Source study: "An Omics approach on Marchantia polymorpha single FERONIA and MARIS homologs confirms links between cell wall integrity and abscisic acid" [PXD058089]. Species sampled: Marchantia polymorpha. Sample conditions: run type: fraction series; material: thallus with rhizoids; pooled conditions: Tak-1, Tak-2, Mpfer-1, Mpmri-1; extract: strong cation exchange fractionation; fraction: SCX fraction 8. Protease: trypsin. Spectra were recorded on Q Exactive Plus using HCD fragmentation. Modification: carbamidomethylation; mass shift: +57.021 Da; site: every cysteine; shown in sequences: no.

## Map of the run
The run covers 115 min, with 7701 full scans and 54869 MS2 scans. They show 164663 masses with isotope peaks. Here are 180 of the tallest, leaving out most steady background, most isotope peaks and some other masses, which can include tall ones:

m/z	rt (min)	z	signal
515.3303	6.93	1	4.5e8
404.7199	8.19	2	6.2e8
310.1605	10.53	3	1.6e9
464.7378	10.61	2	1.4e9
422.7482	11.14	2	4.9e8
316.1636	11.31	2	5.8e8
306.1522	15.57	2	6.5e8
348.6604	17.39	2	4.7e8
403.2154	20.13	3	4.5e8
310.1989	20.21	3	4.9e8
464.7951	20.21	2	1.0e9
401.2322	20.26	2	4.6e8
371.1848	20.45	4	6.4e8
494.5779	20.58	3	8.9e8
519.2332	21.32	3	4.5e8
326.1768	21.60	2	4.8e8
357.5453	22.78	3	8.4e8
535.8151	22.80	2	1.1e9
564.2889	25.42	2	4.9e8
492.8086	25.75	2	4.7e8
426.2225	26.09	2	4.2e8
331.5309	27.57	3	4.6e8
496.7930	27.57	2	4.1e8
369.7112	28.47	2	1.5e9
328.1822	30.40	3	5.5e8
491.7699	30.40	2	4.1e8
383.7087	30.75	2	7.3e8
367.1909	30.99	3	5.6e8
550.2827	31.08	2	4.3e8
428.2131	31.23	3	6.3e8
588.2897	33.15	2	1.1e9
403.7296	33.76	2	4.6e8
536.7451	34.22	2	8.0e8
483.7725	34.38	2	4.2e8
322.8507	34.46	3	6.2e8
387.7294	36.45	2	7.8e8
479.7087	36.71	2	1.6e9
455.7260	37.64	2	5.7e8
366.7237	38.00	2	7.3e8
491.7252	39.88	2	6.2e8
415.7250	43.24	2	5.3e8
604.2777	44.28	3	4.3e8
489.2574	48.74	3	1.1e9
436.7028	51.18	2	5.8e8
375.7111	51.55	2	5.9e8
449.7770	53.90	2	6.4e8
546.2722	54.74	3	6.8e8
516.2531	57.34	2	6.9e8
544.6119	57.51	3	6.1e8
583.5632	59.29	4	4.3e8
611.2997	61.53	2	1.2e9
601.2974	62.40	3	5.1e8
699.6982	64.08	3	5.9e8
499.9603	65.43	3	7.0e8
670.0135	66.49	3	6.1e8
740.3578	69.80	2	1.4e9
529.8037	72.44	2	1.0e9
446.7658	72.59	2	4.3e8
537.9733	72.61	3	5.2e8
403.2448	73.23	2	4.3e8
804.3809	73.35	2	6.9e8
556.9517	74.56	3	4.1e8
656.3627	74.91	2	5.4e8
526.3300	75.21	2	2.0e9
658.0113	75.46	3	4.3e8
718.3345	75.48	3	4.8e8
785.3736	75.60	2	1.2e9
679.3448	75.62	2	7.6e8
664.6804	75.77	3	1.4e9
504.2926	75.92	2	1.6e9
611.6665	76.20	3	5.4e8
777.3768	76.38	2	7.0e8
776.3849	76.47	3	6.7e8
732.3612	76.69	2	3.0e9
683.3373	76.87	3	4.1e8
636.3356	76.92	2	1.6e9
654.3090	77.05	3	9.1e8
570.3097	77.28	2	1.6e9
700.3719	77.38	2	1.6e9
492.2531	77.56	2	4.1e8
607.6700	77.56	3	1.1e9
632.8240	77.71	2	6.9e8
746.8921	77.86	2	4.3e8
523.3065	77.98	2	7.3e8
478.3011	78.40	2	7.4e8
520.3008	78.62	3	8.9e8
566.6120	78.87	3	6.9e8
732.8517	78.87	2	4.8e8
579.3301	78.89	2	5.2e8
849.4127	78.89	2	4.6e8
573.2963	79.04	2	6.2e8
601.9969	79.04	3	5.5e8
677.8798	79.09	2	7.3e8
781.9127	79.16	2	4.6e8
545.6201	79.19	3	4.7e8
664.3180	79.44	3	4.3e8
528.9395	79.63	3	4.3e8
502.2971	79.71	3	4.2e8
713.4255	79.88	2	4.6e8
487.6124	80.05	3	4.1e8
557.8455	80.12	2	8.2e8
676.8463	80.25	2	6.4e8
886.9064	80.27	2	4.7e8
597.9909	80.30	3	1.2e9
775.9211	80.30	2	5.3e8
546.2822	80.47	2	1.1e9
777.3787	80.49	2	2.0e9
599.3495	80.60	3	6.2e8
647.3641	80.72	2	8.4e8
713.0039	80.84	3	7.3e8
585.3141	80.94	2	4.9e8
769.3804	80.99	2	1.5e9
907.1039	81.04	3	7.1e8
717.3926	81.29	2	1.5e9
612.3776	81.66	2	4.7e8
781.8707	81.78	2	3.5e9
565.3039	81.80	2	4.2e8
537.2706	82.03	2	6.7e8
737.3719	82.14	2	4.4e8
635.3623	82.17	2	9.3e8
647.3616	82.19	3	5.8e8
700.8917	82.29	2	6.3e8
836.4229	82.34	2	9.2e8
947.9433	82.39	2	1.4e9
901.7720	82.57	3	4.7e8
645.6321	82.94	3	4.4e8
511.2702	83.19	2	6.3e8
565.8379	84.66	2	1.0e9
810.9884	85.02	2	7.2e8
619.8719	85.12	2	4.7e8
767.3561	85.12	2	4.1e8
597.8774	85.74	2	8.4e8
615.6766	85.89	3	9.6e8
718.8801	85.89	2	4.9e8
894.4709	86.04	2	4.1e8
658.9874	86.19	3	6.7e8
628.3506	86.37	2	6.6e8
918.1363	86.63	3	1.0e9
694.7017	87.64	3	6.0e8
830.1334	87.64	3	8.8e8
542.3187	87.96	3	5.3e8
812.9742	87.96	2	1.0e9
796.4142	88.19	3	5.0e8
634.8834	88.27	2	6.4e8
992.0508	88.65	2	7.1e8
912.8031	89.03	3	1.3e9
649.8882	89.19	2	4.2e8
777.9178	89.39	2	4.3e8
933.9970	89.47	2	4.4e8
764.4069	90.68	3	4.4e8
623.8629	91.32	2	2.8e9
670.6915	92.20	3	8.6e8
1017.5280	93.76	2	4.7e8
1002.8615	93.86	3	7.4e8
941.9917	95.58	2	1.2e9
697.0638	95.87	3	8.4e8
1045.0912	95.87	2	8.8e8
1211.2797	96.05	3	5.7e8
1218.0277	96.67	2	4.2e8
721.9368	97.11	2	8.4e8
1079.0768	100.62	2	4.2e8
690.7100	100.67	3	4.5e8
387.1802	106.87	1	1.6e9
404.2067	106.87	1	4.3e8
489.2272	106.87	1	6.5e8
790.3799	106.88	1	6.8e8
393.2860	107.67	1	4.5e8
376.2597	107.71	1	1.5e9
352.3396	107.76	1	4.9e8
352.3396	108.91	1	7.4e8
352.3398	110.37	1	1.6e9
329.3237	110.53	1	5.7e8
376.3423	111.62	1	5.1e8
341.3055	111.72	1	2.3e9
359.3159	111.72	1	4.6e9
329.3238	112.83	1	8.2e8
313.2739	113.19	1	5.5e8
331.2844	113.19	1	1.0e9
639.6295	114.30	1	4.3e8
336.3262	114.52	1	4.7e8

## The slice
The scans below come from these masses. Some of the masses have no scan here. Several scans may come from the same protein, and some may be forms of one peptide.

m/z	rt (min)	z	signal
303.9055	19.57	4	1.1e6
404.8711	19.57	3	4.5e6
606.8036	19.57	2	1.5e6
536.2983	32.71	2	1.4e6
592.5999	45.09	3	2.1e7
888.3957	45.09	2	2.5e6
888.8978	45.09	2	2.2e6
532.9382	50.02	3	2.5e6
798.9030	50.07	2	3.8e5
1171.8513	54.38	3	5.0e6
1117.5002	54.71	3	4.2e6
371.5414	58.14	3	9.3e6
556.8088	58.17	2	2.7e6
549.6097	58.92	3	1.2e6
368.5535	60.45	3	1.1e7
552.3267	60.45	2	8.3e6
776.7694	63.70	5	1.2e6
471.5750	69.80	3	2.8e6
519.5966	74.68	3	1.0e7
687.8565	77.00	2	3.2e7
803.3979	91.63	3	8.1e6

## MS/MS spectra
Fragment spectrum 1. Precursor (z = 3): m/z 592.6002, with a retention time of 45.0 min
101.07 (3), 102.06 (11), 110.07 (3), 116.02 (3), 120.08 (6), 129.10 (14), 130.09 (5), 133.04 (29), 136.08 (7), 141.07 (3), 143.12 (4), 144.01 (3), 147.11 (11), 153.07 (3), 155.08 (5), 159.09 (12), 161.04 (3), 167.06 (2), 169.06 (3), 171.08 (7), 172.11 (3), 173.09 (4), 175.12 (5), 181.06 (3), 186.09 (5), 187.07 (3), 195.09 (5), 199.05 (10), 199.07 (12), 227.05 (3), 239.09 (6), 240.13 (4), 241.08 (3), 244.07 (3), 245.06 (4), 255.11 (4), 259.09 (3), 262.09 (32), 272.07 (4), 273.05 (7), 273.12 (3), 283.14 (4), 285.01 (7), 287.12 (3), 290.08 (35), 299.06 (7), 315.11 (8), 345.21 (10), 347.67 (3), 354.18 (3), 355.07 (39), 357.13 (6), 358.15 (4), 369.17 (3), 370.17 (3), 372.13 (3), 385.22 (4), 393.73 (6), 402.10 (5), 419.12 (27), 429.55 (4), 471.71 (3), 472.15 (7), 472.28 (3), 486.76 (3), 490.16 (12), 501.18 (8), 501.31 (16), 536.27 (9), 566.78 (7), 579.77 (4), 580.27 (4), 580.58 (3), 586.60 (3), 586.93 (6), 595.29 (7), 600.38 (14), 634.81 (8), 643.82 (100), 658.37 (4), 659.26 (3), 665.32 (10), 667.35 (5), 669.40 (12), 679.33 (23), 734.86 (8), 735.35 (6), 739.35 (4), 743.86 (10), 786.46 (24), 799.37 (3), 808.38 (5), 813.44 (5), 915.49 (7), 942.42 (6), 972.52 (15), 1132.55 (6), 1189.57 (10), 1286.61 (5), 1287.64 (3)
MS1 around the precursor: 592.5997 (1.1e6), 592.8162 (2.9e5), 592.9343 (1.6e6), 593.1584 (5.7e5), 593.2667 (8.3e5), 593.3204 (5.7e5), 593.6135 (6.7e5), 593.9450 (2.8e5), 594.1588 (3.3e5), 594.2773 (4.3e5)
Putative peptide: CEEAPGCGEWVRPTK (confident, 99%)
From: Calnexin homolog (Mp_4g06370, A0AAF6B6Z2)
Annotated peaks: 643.82 [y11++], 290.08 [b2+], 262.09 [a2+], 133.04 [a1+], 419.12 [b3+], 786.46 [y6+], 679.33 [y12++], 501.31 [y4+], 972.52 [y8+], 600.38 [y5+], 129.10 [y1-H2O+], 490.16 [b4+], 159.09 [imm(W)], 102.06 [imm(E)], 147.11 [y1+], 1189.57 [y10+], 345.21 [y3+], 743.86 [y13++], 501.18 [int PGCGE], 734.86 [y13-H2O++], 315.11 [int PGC], 634.81 [y11-H2O++], 566.78 [y9++], 915.49 [y7+], 472.15 [b4-H2O+], 595.29 [y10++], 1132.55 [y9+], 735.35 [y13-NH3++], 586.93 [precursor-NH3+++], 393.73 [y6++], 1286.61 [y11+], 155.08 [int PG], 130.09 [y1-NH3+], 808.38 [y14++], 272.07 [b2-H2O+], 385.22 [y6-NH3++], 259.09 [int EE], 187.07 [int GE], 799.37 [y14-H2O++], 241.08 [int EE-H2O], 372.13 [int PGCG], 169.06 [int GE-H2O], 586.60 [precursor-H2O+++], 486.76 [y8++]

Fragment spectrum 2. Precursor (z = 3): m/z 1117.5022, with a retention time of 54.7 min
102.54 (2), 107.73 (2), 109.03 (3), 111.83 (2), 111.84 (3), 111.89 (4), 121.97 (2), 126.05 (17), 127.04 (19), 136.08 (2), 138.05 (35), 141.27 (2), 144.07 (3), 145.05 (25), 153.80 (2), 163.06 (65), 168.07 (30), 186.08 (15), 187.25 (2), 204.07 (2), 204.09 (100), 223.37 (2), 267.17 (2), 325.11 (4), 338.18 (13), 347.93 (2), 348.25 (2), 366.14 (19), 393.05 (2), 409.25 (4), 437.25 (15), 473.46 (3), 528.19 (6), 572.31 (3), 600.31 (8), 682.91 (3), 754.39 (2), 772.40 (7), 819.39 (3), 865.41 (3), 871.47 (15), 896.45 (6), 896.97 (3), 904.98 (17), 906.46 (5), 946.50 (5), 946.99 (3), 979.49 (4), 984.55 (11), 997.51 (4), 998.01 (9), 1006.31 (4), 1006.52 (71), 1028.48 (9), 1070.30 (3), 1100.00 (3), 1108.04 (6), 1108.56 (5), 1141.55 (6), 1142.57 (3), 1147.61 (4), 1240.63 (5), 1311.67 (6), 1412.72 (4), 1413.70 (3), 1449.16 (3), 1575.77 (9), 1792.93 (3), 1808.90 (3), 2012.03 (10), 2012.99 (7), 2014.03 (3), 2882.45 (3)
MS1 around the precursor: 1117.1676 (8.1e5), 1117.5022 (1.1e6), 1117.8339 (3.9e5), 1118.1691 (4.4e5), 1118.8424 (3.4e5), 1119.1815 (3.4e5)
Putative peptide: LSHVYTAVIYSN(+1540.53)NTVK via the M+1 peak (probable, 90%)
From: Calnexin homolog (Mp_4g06370, A0AAF6B6Z2)
Annotated peaks: 204.09 [HexNAc oxonium], 1006.52 [Y1++], 138.05 [HexNAc fragment oxonium], 168.07 [HexNAc-2H2O oxonium], 366.14 [HexHexNAc oxonium], 904.98 [Y0++], 871.47 [b8+], 186.08 [HexNAc-H2O oxonium], 437.25 [b4+], 338.18 [b3+], 984.55 [b9+], 2012.03 [Y1+], 600.31 [b5+], 772.40 [b7+], 1108.04 [Y2++], 528.19 [Hex2HexNAc oxonium], 409.25 [a4+], 1147.61 [b10+], 144.07 [HexNAc fragment oxonium], 754.39 [b7-H2O+], 136.08 [imm(Y)]

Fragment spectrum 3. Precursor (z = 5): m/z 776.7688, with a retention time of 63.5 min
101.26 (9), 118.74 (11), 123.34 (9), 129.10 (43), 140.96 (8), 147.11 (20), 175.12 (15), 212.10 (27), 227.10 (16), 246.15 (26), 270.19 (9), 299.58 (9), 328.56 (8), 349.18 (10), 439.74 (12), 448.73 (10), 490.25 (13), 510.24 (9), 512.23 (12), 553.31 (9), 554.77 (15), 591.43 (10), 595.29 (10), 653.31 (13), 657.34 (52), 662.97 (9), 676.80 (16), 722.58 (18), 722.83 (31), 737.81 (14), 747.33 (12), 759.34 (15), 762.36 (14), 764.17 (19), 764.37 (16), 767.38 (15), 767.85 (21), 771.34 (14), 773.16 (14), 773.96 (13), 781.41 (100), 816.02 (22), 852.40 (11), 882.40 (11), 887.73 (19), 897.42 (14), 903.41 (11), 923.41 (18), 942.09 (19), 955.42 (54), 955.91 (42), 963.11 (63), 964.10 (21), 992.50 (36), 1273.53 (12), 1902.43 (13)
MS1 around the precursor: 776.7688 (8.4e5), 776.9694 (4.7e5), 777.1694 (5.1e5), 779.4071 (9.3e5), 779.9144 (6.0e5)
Putative peptide: LRPGEIDPNPESKPARPDPVDMDEDEKEM(+15.99)LSEAR via the M+1 peak (probable, 90%)
From: Uncharacterized protein (AXG93_2018s1320, A0A176WFB4)
Annotated peaks: 781.41 [b7+], 963.11 [y25+++], 955.42 [y16++], 657.34 [b18+++], 992.50 [b9+], 212.10 [int PN], 246.15 [y2+], 816.02 [y21+++], 887.73 [y23+++], 923.41 [y16-CH4SO++], 676.80 [y11++], 227.10 [int PE], 554.77 [y9++], 175.12 [y1+], 773.16 [precursor-NH3^5], 490.25 [y8++], 653.31 [b12++], 512.23 [int PGEID], 439.74 [b8++], 553.31 [b5+], 270.19 [b2+]

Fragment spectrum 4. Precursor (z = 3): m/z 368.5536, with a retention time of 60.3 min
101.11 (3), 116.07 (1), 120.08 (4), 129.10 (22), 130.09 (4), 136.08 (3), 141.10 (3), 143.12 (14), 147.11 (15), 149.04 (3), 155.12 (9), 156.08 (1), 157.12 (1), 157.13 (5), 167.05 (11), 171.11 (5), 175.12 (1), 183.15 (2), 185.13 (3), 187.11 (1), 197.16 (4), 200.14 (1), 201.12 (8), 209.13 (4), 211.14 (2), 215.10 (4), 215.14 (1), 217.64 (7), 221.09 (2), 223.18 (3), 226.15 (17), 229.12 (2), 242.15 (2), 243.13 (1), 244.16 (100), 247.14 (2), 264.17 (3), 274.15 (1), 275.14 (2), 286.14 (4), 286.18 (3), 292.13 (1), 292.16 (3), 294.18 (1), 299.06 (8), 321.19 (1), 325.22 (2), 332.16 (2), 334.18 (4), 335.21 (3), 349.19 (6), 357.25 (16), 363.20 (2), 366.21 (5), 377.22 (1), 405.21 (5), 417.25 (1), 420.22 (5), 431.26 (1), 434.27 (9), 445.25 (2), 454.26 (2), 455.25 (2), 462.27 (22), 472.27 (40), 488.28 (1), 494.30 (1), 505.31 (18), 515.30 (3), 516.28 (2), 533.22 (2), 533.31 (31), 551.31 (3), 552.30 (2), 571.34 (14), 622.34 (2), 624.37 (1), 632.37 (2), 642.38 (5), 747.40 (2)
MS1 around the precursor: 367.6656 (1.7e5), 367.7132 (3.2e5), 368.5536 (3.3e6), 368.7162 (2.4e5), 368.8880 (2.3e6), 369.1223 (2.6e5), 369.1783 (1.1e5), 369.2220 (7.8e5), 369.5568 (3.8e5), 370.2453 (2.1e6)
Putative peptide: KYGIAVDLPK (confident, 99%)
From: Calnexin homolog (Mp_4g06370, A0AAF6B6Z2)
Annotated peaks: 244.16 [y2+], 472.27 [y4+], 533.31 [b5+], 462.27 [b4+], 129.10 [y1-H2O+], 505.31 [a5+], 226.15 [y2-H2O+], 357.25 [y3+], 147.11 [y1+], 143.12 [int GI-CO], 571.34 [y5+], 434.27 [a4+], 201.12 [int DL-CO], 349.19 [b3+], 405.21 [int YGIA], 171.11 [int GI], 157.13 [int IA-CO], 642.38 [y6+], 130.09 [y1-NH3+], 334.18 [int YGI], 286.14 [int AVD], 215.10 [int VD], 515.30 [b5-H2O+], 286.18 [y5++], 292.16 [b2+], 101.11 [a1+], 185.13 [int IA], 136.08 [imm(Y)], 264.17 [a2+], 454.26 [y4-H2O+], 516.28 [b5-NH3+], 183.15 [int LP-CO], 455.25 [y4-NH3+], 747.40 [b7+], 445.25 [b4-NH3+], 211.14 [int LP], 242.15 [int GIA], 229.12 [int DL], 332.16 [b3-NH3+], 221.09 [int YG], 632.37 [b6+], 275.14 [b2-NH3+], 187.11 [int VD-CO], 274.15 [b2-H2O+], 321.19 [a3+], 624.37 [y6-H2O+]

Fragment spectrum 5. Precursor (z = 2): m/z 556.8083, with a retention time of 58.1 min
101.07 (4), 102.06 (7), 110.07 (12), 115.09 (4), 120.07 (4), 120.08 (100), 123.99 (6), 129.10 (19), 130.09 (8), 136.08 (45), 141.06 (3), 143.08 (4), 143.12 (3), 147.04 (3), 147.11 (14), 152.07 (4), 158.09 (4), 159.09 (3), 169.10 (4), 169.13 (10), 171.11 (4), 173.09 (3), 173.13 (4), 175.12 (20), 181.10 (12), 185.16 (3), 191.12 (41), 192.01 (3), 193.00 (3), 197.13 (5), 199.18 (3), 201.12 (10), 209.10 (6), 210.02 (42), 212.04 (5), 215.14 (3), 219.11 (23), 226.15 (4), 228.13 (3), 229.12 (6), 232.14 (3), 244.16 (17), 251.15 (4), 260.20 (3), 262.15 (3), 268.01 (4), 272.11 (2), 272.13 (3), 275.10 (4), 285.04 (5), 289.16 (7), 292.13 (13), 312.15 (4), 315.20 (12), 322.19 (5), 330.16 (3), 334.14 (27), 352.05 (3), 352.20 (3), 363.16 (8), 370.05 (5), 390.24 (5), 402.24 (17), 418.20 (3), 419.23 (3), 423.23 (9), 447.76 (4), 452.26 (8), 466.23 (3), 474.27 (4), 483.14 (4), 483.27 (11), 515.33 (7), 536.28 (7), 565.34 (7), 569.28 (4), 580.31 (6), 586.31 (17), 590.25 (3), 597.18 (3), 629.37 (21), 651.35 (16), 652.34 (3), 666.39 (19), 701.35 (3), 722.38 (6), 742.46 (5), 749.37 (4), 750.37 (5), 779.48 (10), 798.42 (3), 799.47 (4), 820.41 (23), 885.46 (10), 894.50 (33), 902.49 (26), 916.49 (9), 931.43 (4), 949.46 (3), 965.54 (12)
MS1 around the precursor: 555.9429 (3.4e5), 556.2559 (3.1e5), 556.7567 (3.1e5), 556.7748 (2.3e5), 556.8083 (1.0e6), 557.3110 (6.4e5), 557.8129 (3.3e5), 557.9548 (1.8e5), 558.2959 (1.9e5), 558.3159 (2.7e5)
Putative peptide: FADLTLHAPK (confident, 99%)
From: NADH dehydrogenase [ubiquinone] 1 beta subcomplex subunit 2 (Mp_1g00570, A0AAF6AJZ9)
Annotated peaks: 120.08 [imm(F)], 191.12 [a2+], 894.50 [y8+], 334.14 [b3+], 219.11 [b2+], 666.39 [y6+], 129.10 [y1-H2O+], 244.16 [y2+], 147.11 [y1+], 315.20 [y3+], 110.07 [imm(H)], 965.54 [y9+], 483.27 [y9++], 779.48 [y7+], 423.23 [int TLHA], 130.09 [y1-NH3+], 452.26 [y4+], 565.34 [y5+], 390.24 [y7++], 322.19 [int LHA], 226.15 [y2-H2O+], 447.76 [y8++], 474.27 [y9-H2O++], 312.15 [int DLT-H2O], 798.42 [b7+], 352.20 [int TLH], 330.16 [int DLT]

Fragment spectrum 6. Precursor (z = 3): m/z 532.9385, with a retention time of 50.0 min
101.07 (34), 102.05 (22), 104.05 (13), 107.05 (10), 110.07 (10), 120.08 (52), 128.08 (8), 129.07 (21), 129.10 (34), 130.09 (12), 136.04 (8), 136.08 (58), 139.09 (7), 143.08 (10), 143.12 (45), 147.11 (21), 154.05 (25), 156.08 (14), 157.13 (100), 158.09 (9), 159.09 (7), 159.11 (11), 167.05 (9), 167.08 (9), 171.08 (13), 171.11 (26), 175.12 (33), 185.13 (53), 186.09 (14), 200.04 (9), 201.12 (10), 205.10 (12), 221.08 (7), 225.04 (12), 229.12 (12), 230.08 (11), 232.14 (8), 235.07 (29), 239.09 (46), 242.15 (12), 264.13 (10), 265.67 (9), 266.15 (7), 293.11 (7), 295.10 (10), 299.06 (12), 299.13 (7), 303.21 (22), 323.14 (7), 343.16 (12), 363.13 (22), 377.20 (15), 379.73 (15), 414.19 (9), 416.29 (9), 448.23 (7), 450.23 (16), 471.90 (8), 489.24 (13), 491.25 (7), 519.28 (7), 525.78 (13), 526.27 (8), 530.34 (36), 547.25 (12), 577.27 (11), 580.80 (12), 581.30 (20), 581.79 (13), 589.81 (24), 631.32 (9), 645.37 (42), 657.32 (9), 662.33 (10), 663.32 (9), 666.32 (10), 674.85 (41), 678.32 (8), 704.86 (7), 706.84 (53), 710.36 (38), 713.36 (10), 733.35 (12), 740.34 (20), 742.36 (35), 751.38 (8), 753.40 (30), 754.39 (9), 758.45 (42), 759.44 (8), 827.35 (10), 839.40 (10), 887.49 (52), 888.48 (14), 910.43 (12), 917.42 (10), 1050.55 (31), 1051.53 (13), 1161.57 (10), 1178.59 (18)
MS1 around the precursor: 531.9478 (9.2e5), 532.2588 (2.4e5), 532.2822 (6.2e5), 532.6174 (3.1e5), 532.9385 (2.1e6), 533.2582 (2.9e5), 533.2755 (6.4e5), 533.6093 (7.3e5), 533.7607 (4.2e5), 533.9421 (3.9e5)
Putative peptide: LASM(+15.99)QYELDNIRK (confident, 99%)
From: Uncharacterized protein (AXG93_2018s1320, A0A176WFB4)
Annotated peaks: 157.13 [a2+], 136.08 [imm(Y)], 185.13 [b2+], 706.84 [y11++], 887.49 [y7+], 758.45 [y6+], 645.37 [y5+], 674.85 [y11-CH4SO++], 710.36 [y12-CH4SO++], 530.34 [y4+], 742.36 [y12++], 101.07 [imm(Q)], 129.10 [y1-H2O+], 1050.55 [y8+], 589.81 [y9++], 363.13 [int SM(+15.99)Q], 303.21 [y2+], 102.05 [imm(E)], 147.11 [y1+], 581.30 [y9-NH3++], 379.73 [y6++], 525.78 [y8++], 104.05 [imm(M)], 343.16 [int LDN], 130.09 [y1-NH3+], 547.25 [b5+], 580.80 [y9-H2O++], 733.35 [y12-H2O++], 265.67 [y4++], 416.29 [y3+]

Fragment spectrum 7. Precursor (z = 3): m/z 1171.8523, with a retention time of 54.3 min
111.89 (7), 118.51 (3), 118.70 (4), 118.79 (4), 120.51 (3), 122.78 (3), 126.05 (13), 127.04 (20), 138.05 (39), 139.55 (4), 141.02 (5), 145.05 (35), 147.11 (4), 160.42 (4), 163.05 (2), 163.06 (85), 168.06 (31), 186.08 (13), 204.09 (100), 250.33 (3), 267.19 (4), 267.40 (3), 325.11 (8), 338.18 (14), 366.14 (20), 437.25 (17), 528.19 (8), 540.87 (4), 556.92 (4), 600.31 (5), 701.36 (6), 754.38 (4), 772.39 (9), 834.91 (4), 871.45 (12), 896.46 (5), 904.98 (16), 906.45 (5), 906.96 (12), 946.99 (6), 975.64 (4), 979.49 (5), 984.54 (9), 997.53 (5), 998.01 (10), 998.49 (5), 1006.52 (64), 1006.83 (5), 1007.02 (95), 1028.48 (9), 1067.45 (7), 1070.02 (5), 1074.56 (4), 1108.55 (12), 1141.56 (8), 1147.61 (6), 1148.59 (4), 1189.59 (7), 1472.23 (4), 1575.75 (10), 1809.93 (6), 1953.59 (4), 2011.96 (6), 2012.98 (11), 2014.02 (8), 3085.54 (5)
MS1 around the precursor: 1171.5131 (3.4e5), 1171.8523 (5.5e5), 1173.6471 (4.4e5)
Putative peptide: LSHVYTAVIYSN(+1702.58)NTVK via the M+2 peak (probable, 90%)
From: Calnexin homolog (Mp_4g06370, A0AAF6B6Z2)
Annotated peaks: 204.09 [HexNAc oxonium], 1007.02 [Y1++ 13C], 1006.52 [Y1++], 138.05 [HexNAc fragment oxonium], 168.06 [HexNAc-2H2O oxonium], 366.14 [HexHexNAc oxonium], 437.25 [b4+], 904.98 [Y0++], 338.18 [b3+], 186.08 [HexNAc-H2O oxonium], 871.45 [b8+], 772.39 [b7+], 984.54 [b9+], 528.19 [Hex2HexNAc oxonium], 701.36 [b6+], 1147.61 [b10+], 600.31 [b5+], 147.11 [y1+], 754.38 [b7-H2O+]

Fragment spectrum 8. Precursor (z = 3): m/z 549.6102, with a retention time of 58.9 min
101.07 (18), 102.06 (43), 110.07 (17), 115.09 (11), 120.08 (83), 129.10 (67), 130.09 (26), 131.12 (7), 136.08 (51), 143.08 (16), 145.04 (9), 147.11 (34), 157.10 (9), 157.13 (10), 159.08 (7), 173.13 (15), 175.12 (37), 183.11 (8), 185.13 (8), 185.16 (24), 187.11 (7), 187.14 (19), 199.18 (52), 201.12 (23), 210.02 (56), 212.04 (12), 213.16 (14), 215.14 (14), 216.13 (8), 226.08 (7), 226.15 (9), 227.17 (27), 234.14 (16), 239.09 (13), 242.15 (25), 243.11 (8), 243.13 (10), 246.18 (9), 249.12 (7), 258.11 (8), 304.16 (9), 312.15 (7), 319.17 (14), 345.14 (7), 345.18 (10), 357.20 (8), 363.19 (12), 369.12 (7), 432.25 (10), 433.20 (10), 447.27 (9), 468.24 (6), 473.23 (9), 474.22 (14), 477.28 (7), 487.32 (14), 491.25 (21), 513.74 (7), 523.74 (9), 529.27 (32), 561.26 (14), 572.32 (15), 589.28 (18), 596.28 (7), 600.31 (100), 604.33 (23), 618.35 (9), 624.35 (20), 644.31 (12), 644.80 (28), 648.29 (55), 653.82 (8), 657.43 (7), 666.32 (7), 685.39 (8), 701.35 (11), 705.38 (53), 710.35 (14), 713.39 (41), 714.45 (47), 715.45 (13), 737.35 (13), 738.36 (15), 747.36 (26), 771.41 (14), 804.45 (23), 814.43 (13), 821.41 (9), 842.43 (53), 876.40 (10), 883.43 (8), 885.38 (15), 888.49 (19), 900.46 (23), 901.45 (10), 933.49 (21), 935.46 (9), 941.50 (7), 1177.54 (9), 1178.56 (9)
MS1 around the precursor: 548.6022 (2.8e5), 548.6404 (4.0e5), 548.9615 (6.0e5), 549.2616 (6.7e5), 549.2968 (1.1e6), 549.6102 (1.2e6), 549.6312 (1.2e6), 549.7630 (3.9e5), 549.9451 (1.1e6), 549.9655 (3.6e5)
Putative peptide: KPPPGFFEVSQEER (confident, 99%)
From: Uncharacterized protein (AXG93_2018s1320, A0A176WFB4)
Annotated peaks: 120.08 [imm(F)], 648.29 [y5+], 102.06 [imm(E)], 175.12 [y1+], 747.36 [y6+], 900.46 [b8+], 624.35 [b6+], 101.07 [imm(Q)], 561.26 [y4+], 771.41 [b7+], 876.40 [y7+], 433.20 [y3+], 226.15 [b2+], 304.16 [y2+], 653.82 [y11-H2O++], 883.43 [b8-NH3+], 477.28 [b5+]
Further peaks fit a co-eluting peptide: RETAAALEVTLQESK, 3+, precursor 549.30. Ions: 147.11 [y1+], 234.14 [y2+], 363.19 [y3+], 491.25 [y4+], 529.27 [b5+], 600.31 [b6+], 604.33 [y5+], 705.38 [y6+], 713.39 [b7+], 804.45 [y7+], 842.43 [b8+], 941.50 [b9+]

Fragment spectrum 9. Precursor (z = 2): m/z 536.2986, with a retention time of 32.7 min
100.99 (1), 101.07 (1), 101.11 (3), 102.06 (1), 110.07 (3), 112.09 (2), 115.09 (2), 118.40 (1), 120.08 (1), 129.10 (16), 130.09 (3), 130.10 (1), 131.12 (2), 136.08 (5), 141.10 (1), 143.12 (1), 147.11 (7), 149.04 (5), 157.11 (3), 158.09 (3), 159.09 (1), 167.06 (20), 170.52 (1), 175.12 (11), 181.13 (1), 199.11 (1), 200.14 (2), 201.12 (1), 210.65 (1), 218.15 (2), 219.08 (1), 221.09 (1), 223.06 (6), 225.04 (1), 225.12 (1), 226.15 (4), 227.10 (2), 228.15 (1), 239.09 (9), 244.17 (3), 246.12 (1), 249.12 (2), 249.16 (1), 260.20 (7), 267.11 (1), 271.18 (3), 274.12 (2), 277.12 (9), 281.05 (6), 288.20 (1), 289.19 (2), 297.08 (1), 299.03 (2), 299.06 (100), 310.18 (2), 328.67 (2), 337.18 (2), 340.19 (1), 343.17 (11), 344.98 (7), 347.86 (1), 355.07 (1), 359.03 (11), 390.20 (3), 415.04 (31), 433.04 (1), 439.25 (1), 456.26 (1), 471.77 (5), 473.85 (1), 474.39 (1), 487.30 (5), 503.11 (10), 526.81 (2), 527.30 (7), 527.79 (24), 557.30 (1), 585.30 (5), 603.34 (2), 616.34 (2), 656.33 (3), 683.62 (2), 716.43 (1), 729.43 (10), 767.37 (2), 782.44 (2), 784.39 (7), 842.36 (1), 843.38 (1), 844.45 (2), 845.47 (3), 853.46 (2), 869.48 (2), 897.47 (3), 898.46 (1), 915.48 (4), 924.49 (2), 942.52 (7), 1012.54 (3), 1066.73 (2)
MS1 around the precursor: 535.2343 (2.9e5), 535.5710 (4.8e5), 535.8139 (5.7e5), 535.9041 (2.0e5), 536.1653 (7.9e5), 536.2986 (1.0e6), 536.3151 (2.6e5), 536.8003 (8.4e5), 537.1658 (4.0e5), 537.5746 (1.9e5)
Putative peptide: RADIEAQLR (confident, 99%)
From: Uncharacterized protein (AXG93_2018s1320, A0A176WFB4)
Annotated peaks: 527.79 [precursor-NH3++], 175.12 [y1+], 343.17 [b3+], 729.43 [y6+], 527.30 [precursor-H2O++], 784.39 [b7+], 585.30 [b5+], 487.30 [y4+], 915.48 [y8+], 158.09 [y1-NH3+], 157.11 [y1-H2O+], 656.33 [b6+], 271.18 [y2-NH3+], 897.47 [b8+], 112.09 [imm(R-NH3)], 869.48 [a8+], 844.45 [y7+], 767.37 [b7-NH3+], 328.67 [b6++], 616.34 [y5+], 557.30 [a5+], 228.15 [b2+], 898.46 [y8-NH3+], 288.20 [y2+], 101.07 [imm(Q)], 456.26 [b4+], 102.06 [imm(E)]

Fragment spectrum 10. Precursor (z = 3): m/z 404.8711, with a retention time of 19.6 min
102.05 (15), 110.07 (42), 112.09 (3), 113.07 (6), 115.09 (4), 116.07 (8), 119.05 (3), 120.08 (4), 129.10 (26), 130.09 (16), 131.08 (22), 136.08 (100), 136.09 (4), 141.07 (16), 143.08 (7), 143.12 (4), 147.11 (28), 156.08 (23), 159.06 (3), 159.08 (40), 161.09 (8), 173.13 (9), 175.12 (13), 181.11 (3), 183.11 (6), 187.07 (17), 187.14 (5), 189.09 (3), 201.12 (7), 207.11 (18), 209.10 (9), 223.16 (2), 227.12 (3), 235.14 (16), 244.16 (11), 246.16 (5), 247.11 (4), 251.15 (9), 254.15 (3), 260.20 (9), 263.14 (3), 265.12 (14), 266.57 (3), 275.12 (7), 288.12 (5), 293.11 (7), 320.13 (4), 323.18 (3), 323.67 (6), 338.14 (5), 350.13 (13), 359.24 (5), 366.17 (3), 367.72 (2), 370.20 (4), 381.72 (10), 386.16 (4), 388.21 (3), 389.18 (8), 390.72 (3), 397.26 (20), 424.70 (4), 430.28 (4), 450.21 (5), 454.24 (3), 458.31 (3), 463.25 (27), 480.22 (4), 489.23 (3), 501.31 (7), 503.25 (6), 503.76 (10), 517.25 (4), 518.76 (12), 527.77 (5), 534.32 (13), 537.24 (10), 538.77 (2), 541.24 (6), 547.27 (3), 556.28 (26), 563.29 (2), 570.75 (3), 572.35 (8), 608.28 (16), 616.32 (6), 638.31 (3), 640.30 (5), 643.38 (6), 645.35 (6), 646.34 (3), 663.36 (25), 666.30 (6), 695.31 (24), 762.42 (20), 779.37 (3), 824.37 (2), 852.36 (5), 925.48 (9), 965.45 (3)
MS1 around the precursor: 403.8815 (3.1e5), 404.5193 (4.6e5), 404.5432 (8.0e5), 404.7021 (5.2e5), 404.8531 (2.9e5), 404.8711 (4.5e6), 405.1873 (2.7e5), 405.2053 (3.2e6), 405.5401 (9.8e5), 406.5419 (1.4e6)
Putative peptide: TGEYVEHHLK (confident, 99%)
From: Calnexin homolog (Mp_4g06370, A0AAF6B6Z2)
Annotated peaks: 136.08 [imm(Y)], 110.07 [imm(H)], 159.08 [b2+], 147.11 [y1+], 463.25 [y7++], 556.28 [y9++], 129.10 [y1-H2O+], 663.36 [y5+], 131.08 [a2+], 762.42 [y6+], 397.26 [y3+], 187.07 [int GE], 141.07 [b2-H2O+], 235.14 [int YV-CO], 130.09 [y1-NH3+], 102.05 [imm(E)], 265.12 [int EY-CO], 534.32 [y4+], 350.13 [int GEY], 518.76 [y8-H2O++], 381.72 [y6++], 260.20 [y2+], 925.48 [y7+], 251.15 [int HL], 293.11 [int EY], 275.12 [int HH], 323.67 [y5-NH3++], 645.35 [y5-H2O+], 288.12 [b3+], 527.77 [y8++], 517.25 [int EHHL], 388.21 [int HHL], 263.14 [int YV], 323.18 [y5-H2O++], 454.24 [y7-H2O++], 547.27 [y9-H2O++], 366.17 [int VEH], 223.16 [int HL-CO]

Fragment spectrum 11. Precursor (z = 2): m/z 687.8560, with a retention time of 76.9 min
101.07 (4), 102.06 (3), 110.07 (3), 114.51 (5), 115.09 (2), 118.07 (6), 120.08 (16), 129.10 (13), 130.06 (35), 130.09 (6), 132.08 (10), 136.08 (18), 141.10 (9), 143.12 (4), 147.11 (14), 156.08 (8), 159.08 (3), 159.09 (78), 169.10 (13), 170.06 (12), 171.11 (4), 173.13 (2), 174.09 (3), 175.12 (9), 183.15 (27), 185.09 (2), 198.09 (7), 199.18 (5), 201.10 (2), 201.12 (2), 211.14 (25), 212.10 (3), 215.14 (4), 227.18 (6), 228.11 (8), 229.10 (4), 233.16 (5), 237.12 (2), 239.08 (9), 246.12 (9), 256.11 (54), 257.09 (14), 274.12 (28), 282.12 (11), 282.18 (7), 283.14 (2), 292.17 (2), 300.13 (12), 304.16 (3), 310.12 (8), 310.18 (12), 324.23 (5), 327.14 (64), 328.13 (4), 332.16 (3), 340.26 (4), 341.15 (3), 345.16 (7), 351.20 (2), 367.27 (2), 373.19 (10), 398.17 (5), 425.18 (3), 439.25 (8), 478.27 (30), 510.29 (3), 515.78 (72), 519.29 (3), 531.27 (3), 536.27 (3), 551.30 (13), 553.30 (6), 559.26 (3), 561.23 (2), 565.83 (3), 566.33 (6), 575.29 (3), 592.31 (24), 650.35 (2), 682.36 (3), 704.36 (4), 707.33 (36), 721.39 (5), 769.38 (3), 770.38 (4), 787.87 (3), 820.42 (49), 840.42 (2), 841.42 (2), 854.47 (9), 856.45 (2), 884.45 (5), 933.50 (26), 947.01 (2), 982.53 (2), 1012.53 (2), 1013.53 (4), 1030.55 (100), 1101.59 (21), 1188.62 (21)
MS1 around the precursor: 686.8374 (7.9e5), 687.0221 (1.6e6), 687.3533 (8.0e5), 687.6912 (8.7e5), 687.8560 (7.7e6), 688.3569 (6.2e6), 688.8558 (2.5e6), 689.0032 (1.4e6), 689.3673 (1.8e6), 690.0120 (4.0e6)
Putative peptide: WSAPLIDNPAYK (confident, 99%)
From: Calnexin homolog (Mp_4g06370, A0AAF6B6Z2)
Annotated peaks: 1030.55 [y9+], 159.09 [imm(W)], 515.78 [y9++], 327.14 [b3-H2O+], 256.11 [b2-H2O+], 820.42 [y7+], 707.33 [y6+], 478.27 [y4+], 274.12 [b2+], 183.15 [int PL-CO], 933.50 [y8+], 211.14 [int PL], 592.31 [y5+], 1188.62 [y11+], 1101.59 [y10+], 136.08 [imm(Y)], 147.11 [y1+], 169.10 [int AP], 551.30 [y10++], 129.10 [y1-H2O+], 310.18 [y2+], 246.12 [a2+], 141.10 [int AP-CO], 439.25 [int PLID], 282.18 [int APL], 345.16 [b3+], 130.09 [y1-NH3+], 553.30 [int PLIDN], 227.18 [int LI], 398.17 [int DNPA], 324.23 [int PLI], 199.18 [int LI-CO], 1013.53 [y9-NH3+], 159.08 [int SA], 332.16 [int PAY], 212.10 [int NP], 575.29 [y5-NH3+], 283.14 [int NPA], 292.17 [y2-H2O+], 650.35 [int PLIDNP]

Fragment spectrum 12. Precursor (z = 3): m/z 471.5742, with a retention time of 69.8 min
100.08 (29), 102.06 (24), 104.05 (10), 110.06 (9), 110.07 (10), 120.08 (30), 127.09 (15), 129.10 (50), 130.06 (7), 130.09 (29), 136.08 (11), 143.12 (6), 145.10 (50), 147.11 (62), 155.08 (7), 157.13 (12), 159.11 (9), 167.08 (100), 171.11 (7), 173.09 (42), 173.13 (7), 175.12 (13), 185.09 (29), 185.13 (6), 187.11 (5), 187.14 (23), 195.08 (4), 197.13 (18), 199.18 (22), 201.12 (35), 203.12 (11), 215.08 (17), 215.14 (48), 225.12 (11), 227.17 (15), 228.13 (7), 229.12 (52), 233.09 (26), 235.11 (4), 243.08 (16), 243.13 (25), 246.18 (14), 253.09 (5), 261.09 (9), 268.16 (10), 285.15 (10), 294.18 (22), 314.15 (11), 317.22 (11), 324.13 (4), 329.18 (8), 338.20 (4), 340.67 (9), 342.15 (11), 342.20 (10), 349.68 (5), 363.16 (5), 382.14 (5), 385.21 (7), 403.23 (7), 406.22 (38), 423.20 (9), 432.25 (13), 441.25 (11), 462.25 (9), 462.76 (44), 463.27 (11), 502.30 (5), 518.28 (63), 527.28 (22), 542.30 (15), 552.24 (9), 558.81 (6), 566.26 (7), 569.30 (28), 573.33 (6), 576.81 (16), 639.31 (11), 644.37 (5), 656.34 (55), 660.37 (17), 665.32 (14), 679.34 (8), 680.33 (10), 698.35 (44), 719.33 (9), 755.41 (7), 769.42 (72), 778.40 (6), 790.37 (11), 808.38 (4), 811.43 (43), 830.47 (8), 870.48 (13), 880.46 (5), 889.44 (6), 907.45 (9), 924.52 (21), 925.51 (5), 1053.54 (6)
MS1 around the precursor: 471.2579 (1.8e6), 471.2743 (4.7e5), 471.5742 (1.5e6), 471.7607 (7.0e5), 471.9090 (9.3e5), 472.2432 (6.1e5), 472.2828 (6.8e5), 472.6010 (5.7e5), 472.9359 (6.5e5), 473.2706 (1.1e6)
Putative peptide: EMVELLEHDAVK (confident, 99%)
From: Uncharacterized protein (AXG93_2018s1320, A0A176WFB4)
Annotated peaks: 518.28 [y9-H2O++], 147.11 [y1+], 129.10 [y1-H2O+], 462.76 [y8++], 698.35 [y6+], 811.43 [y7+], 406.22 [y7++], 130.09 [y1-NH3+], 569.30 [y5+], 233.09 [a2+], 102.06 [a1+], 527.28 [y9++], 924.52 [y8+], 576.81 [y10++], 243.08 [b2-H2O+], 246.18 [y2+], 432.25 [y4+], 317.22 [y3+], 342.15 [b3-H2O+], 680.33 [y6-H2O+], 342.20 [int VEL], 110.07 [imm(H)], 285.15 [y5++], 104.05 [imm(M)], 159.11 [y3++], 423.20 [int HDAV], 340.67 [y6-H2O++], 261.09 [b2+], 349.68 [y6++], 382.14 [int EHD], 324.13 [int HDA]

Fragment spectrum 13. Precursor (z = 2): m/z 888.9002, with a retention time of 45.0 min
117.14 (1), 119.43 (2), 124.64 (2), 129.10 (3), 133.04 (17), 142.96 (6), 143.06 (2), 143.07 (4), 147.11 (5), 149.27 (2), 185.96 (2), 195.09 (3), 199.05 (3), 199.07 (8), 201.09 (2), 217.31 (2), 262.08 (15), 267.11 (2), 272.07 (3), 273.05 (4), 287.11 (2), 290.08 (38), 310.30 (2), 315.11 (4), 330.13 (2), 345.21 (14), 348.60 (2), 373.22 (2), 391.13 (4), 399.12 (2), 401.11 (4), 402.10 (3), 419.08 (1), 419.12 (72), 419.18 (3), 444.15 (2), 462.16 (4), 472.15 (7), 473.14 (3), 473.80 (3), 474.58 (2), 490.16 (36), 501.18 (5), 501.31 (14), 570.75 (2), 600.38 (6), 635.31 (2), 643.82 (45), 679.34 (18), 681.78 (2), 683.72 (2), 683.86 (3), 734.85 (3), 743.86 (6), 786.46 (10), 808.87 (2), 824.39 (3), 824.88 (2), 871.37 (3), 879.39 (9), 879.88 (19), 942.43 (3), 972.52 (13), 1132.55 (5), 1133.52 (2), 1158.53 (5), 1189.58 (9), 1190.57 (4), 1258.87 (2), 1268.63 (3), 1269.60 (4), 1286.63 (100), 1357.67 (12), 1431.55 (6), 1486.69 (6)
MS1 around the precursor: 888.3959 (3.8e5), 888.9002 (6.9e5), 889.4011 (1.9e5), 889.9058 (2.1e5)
Putative peptide: CEEAPGCGEWVRPTK via the M+1 peak (confident, 99%)
From: Calnexin homolog (Mp_4g06370, A0AAF6B6Z2)
Annotated peaks: 1286.63 [y11+], 419.12 [b3+], 643.82 [y11++], 290.08 [b2+], 490.16 [b4+], 879.88 [precursor-NH3++], 679.34 [y12++], 133.04 [a1+], 262.08 [a2+], 501.31 [y4+], 345.21 [y3+], 972.52 [y8+], 1357.67 [y12+], 786.46 [y6+], 879.39 [precursor-H2O++], 1189.58 [y10+], 472.15 [b4-H2O+], 743.86 [y13++], 600.38 [y5+], 501.18 [int PGCGE], 147.11 [y1+], 1132.55 [y9+], 315.11 [int PGC], 1269.60 [y11-NH3+], 462.16 [a4+], 401.11 [b3-H2O+], 391.13 [a3+], 129.10 [y1-H2O+], 734.85 [y13-H2O++], 272.07 [b2-H2O+], 1268.63 [y11-H2O+], 635.31 [y11-NH3++], 201.09 [int EA], 330.13 [int EEA]

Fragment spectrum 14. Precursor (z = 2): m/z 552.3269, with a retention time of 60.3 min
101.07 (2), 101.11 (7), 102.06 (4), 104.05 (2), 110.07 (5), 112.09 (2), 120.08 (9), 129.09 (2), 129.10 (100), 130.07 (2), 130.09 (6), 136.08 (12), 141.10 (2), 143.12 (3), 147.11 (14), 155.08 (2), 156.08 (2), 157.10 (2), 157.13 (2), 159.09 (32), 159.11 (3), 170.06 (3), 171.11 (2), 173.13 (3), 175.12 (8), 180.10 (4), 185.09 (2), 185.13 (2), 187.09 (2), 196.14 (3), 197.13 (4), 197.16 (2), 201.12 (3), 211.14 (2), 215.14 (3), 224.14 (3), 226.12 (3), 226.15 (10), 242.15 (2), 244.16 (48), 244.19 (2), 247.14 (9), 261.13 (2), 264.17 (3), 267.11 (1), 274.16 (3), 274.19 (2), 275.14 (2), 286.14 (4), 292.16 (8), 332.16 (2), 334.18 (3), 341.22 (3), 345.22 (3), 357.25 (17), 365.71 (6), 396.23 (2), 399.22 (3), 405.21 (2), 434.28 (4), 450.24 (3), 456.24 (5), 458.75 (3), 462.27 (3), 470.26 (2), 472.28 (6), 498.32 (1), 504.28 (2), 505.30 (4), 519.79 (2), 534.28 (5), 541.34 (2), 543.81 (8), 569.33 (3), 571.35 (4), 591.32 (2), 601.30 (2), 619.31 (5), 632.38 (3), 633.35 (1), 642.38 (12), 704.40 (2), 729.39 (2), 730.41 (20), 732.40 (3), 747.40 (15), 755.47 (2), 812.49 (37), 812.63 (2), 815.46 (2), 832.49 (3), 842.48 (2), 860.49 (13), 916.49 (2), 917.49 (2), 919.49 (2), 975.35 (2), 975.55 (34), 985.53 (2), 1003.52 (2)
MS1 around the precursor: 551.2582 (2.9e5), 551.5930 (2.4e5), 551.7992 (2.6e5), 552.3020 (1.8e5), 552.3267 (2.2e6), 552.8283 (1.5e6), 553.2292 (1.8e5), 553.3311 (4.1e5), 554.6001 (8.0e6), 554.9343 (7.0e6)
The same neutral mass as scan 4, in a different charge state and at about the same time. Shared peaks include scan 4's b4+, b7+, y1+, y2+, y3+, y4+, y5+ and y6+.
Putative peptide: KYGIAVDLPK (confident, 99%)
From: Calnexin homolog (Mp_4g06370, A0AAF6B6Z2)
Annotated peaks: 129.10 [y1-H2O+], 244.16 [y2+], 812.49 [y8+], 975.55 [y9+], 357.25 [y3+], 747.40 [b7+], 147.11 [y1+], 860.49 [b8+], 136.08 [imm(Y)], 642.38 [y6+], 226.15 [y2-H2O+], 543.81 [precursor-NH3++], 292.16 [b2+], 101.11 [a1+], 472.28 [y4+], 130.09 [y1-NH3+], 571.35 [y5+], 286.14 [int AVD], 434.28 [a4+], 399.22 [int IAVD], 274.16 [b2-H2O+], 334.18 [int YGI], 462.27 [b4+], 832.49 [a8+], 341.22 [int GIAV], 143.12 [int GI-CO], 264.17 [a2+], 242.15 [int GIA], 470.26 [b9-H2O++], 275.14 [b2-NH3+], 211.14 [int LP], 185.13 [int IA], 332.16 [b3-NH3+], 755.47 [y7+], 157.13 [int IA-CO], 171.11 [int GI], 729.39 [b7-H2O+], 842.48 [b8-H2O+], 405.21 [int YGIA]

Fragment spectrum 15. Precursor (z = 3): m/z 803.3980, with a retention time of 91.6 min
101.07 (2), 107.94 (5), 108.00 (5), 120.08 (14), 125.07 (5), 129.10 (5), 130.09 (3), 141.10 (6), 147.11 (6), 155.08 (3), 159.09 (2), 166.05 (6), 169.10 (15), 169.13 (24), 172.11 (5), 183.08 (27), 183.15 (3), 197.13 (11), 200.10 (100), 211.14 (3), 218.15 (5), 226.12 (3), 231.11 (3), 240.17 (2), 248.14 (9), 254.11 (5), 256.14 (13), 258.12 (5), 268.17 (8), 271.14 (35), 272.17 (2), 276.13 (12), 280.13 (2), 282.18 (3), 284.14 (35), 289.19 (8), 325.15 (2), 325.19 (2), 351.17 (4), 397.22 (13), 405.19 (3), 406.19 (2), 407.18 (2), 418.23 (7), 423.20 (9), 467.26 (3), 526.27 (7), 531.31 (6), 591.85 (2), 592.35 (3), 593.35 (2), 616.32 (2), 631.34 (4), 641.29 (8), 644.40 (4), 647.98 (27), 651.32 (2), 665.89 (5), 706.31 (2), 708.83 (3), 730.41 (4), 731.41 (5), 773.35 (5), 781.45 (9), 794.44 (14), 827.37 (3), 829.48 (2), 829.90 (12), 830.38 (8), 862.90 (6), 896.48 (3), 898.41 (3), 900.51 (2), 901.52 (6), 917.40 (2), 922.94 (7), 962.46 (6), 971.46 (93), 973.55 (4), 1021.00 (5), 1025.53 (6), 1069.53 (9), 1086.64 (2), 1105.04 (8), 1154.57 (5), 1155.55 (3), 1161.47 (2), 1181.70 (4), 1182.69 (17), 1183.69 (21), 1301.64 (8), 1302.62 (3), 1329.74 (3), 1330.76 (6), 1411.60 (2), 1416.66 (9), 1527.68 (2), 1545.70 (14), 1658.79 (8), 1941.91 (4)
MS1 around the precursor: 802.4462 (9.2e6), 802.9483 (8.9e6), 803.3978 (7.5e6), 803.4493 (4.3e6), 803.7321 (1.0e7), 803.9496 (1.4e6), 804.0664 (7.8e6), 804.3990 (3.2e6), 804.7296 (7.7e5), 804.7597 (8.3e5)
Putative peptide: AQAPVPWIEDFEEDHLLEAAK (confident, 99%)
From: Uncharacterized protein (AXG93_2018s1320, A0A176WFB4)
Annotated peaks: 200.10 [b2+], 971.46 [y16++], 284.14 [int PW], 271.14 [b3+], 183.08 [b2-NH3+], 169.13 [int PV-CO], 169.10 [int AP], 120.08 [imm(F)], 1545.70 [y13+], 397.22 [int PWI], 256.14 [int PW-CO], 829.90 [y14++], 197.13 [int PV], 1069.53 [y18++], 781.45 [y7+], 1416.66 [y12+], 289.19 [y3+], 1658.79 [y14+], 268.17 [int APV], 1105.04 [y19++], 641.29 [int PWIED], 1301.64 [y11+], 418.23 [y4+], 922.94 [y15++], 526.27 [int PWIE], 962.46 [y16-H2O++], 147.11 [y1+], 531.31 [y5+], 1025.53 [y9+], 141.10 [int AP-CO], 218.15 [y2+], 254.11 [b3-NH3+], 129.10 [y1-H2O+], 172.11 [a2+], 1154.57 [y10+], 773.35 [y13++], 1021.00 [y17++], 644.40 [y6+], 351.17 [b4-NH3+], 1941.91 [y16+], 896.48 [y8+], 467.26 [b5+], 130.09 [y1-NH3+], 708.83 [y12++], 651.32 [y11++], 159.09 [imm(W)], 593.35 [int PVPWI], 1527.68 [y13-H2O+], 101.07 [imm(Q)]
Further peaks fit a co-eluting peptide: QFFPLAAVVGQDAIK, 2+, precursor 802.45. Ions: 276.13 [b2+], 423.20 [b3+], 631.34 [y6+], 730.41 [y7+], 829.48 [y8+], 900.51 [y9+], 973.55 [b9+]

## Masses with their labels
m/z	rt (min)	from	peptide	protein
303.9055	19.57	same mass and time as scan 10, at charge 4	TGEYVEHHLK	Calnexin homolog (A0AAF6B6Z2)
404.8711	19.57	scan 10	TGEYVEHHLK	Calnexin homolog (A0AAF6B6Z2)
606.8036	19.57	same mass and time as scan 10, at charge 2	TGEYVEHHLK	Calnexin homolog (A0AAF6B6Z2)
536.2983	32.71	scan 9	RADIEAQLR	Uncharacterized protein (A0A176WFB4)
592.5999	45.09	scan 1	CEEAPGCGEWVRPTK	Calnexin homolog (A0AAF6B6Z2)
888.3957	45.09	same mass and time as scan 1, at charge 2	CEEAPGCGEWVRPTK	Calnexin homolog (A0AAF6B6Z2)
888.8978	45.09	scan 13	CEEAPGCGEWVRPTK via the M+1 peak	Calnexin homolog (A0AAF6B6Z2)
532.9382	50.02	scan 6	LASM(+15.99)QYELDNIRK	Uncharacterized protein (A0A176WFB4)
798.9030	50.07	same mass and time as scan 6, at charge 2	LASM(+15.99)QYELDNIRK	Uncharacterized protein (A0A176WFB4)
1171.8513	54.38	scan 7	LSHVYTAVIYSN(+1702.58)NTVK via the M+2 peak	Calnexin homolog (A0AAF6B6Z2)
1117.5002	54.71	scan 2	LSHVYTAVIYSN(+1540.53)NTVK via the M+1 peak	Calnexin homolog (A0AAF6B6Z2)
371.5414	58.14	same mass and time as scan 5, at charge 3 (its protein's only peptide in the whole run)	FADLTLHAPK	NADH dehydrogenase [ubiquinone] 1 beta subcomplex subunit 2 (A0AAF6AJZ9) (rests on one peptide)
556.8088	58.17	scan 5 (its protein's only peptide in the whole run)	FADLTLHAPK	NADH dehydrogenase [ubiquinone] 1 beta subcomplex subunit 2 (A0AAF6AJZ9) (rests on one peptide)
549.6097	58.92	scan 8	KPPPGFFEVSQEER	Uncharacterized protein (A0A176WFB4)
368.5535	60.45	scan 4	KYGIAVDLPK	Calnexin homolog (A0AAF6B6Z2)
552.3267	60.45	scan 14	KYGIAVDLPK	Calnexin homolog (A0AAF6B6Z2)
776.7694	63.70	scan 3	LRPGEIDPNPESKPARPDPVDMDEDEKEM(+15.99)LSEAR via the M+1 peak	Uncharacterized protein (A0A176WFB4)
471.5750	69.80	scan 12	EMVELLEHDAVK	Uncharacterized protein (A0A176WFB4)
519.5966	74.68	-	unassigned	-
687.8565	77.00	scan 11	WSAPLIDNPAYK	Calnexin homolog (A0AAF6B6Z2)
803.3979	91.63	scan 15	AQAPVPWIEDFEEDHLLEAAK	Uncharacterized protein (A0A176WFB4)

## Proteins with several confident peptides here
- Scans 1, 2, 4, 7, 10, 11, 13 and 14: 5 peptides of Calnexin homolog (Mp_4g06370, A0AAF6B6Z2). These scans cover residues 73-82, 157-166, 176-191, 303-317 and 326-337 of its 539 residues.
- Scans 3, 6, 8, 9, 12 and 15: 6 peptides of Uncharacterized protein (AXG93_2018s1320, A0A176WFB4). These scans cover residues 122-155, 218-231, 250-258, 579-590, 614-634 and 689-701 of its 2455 residues.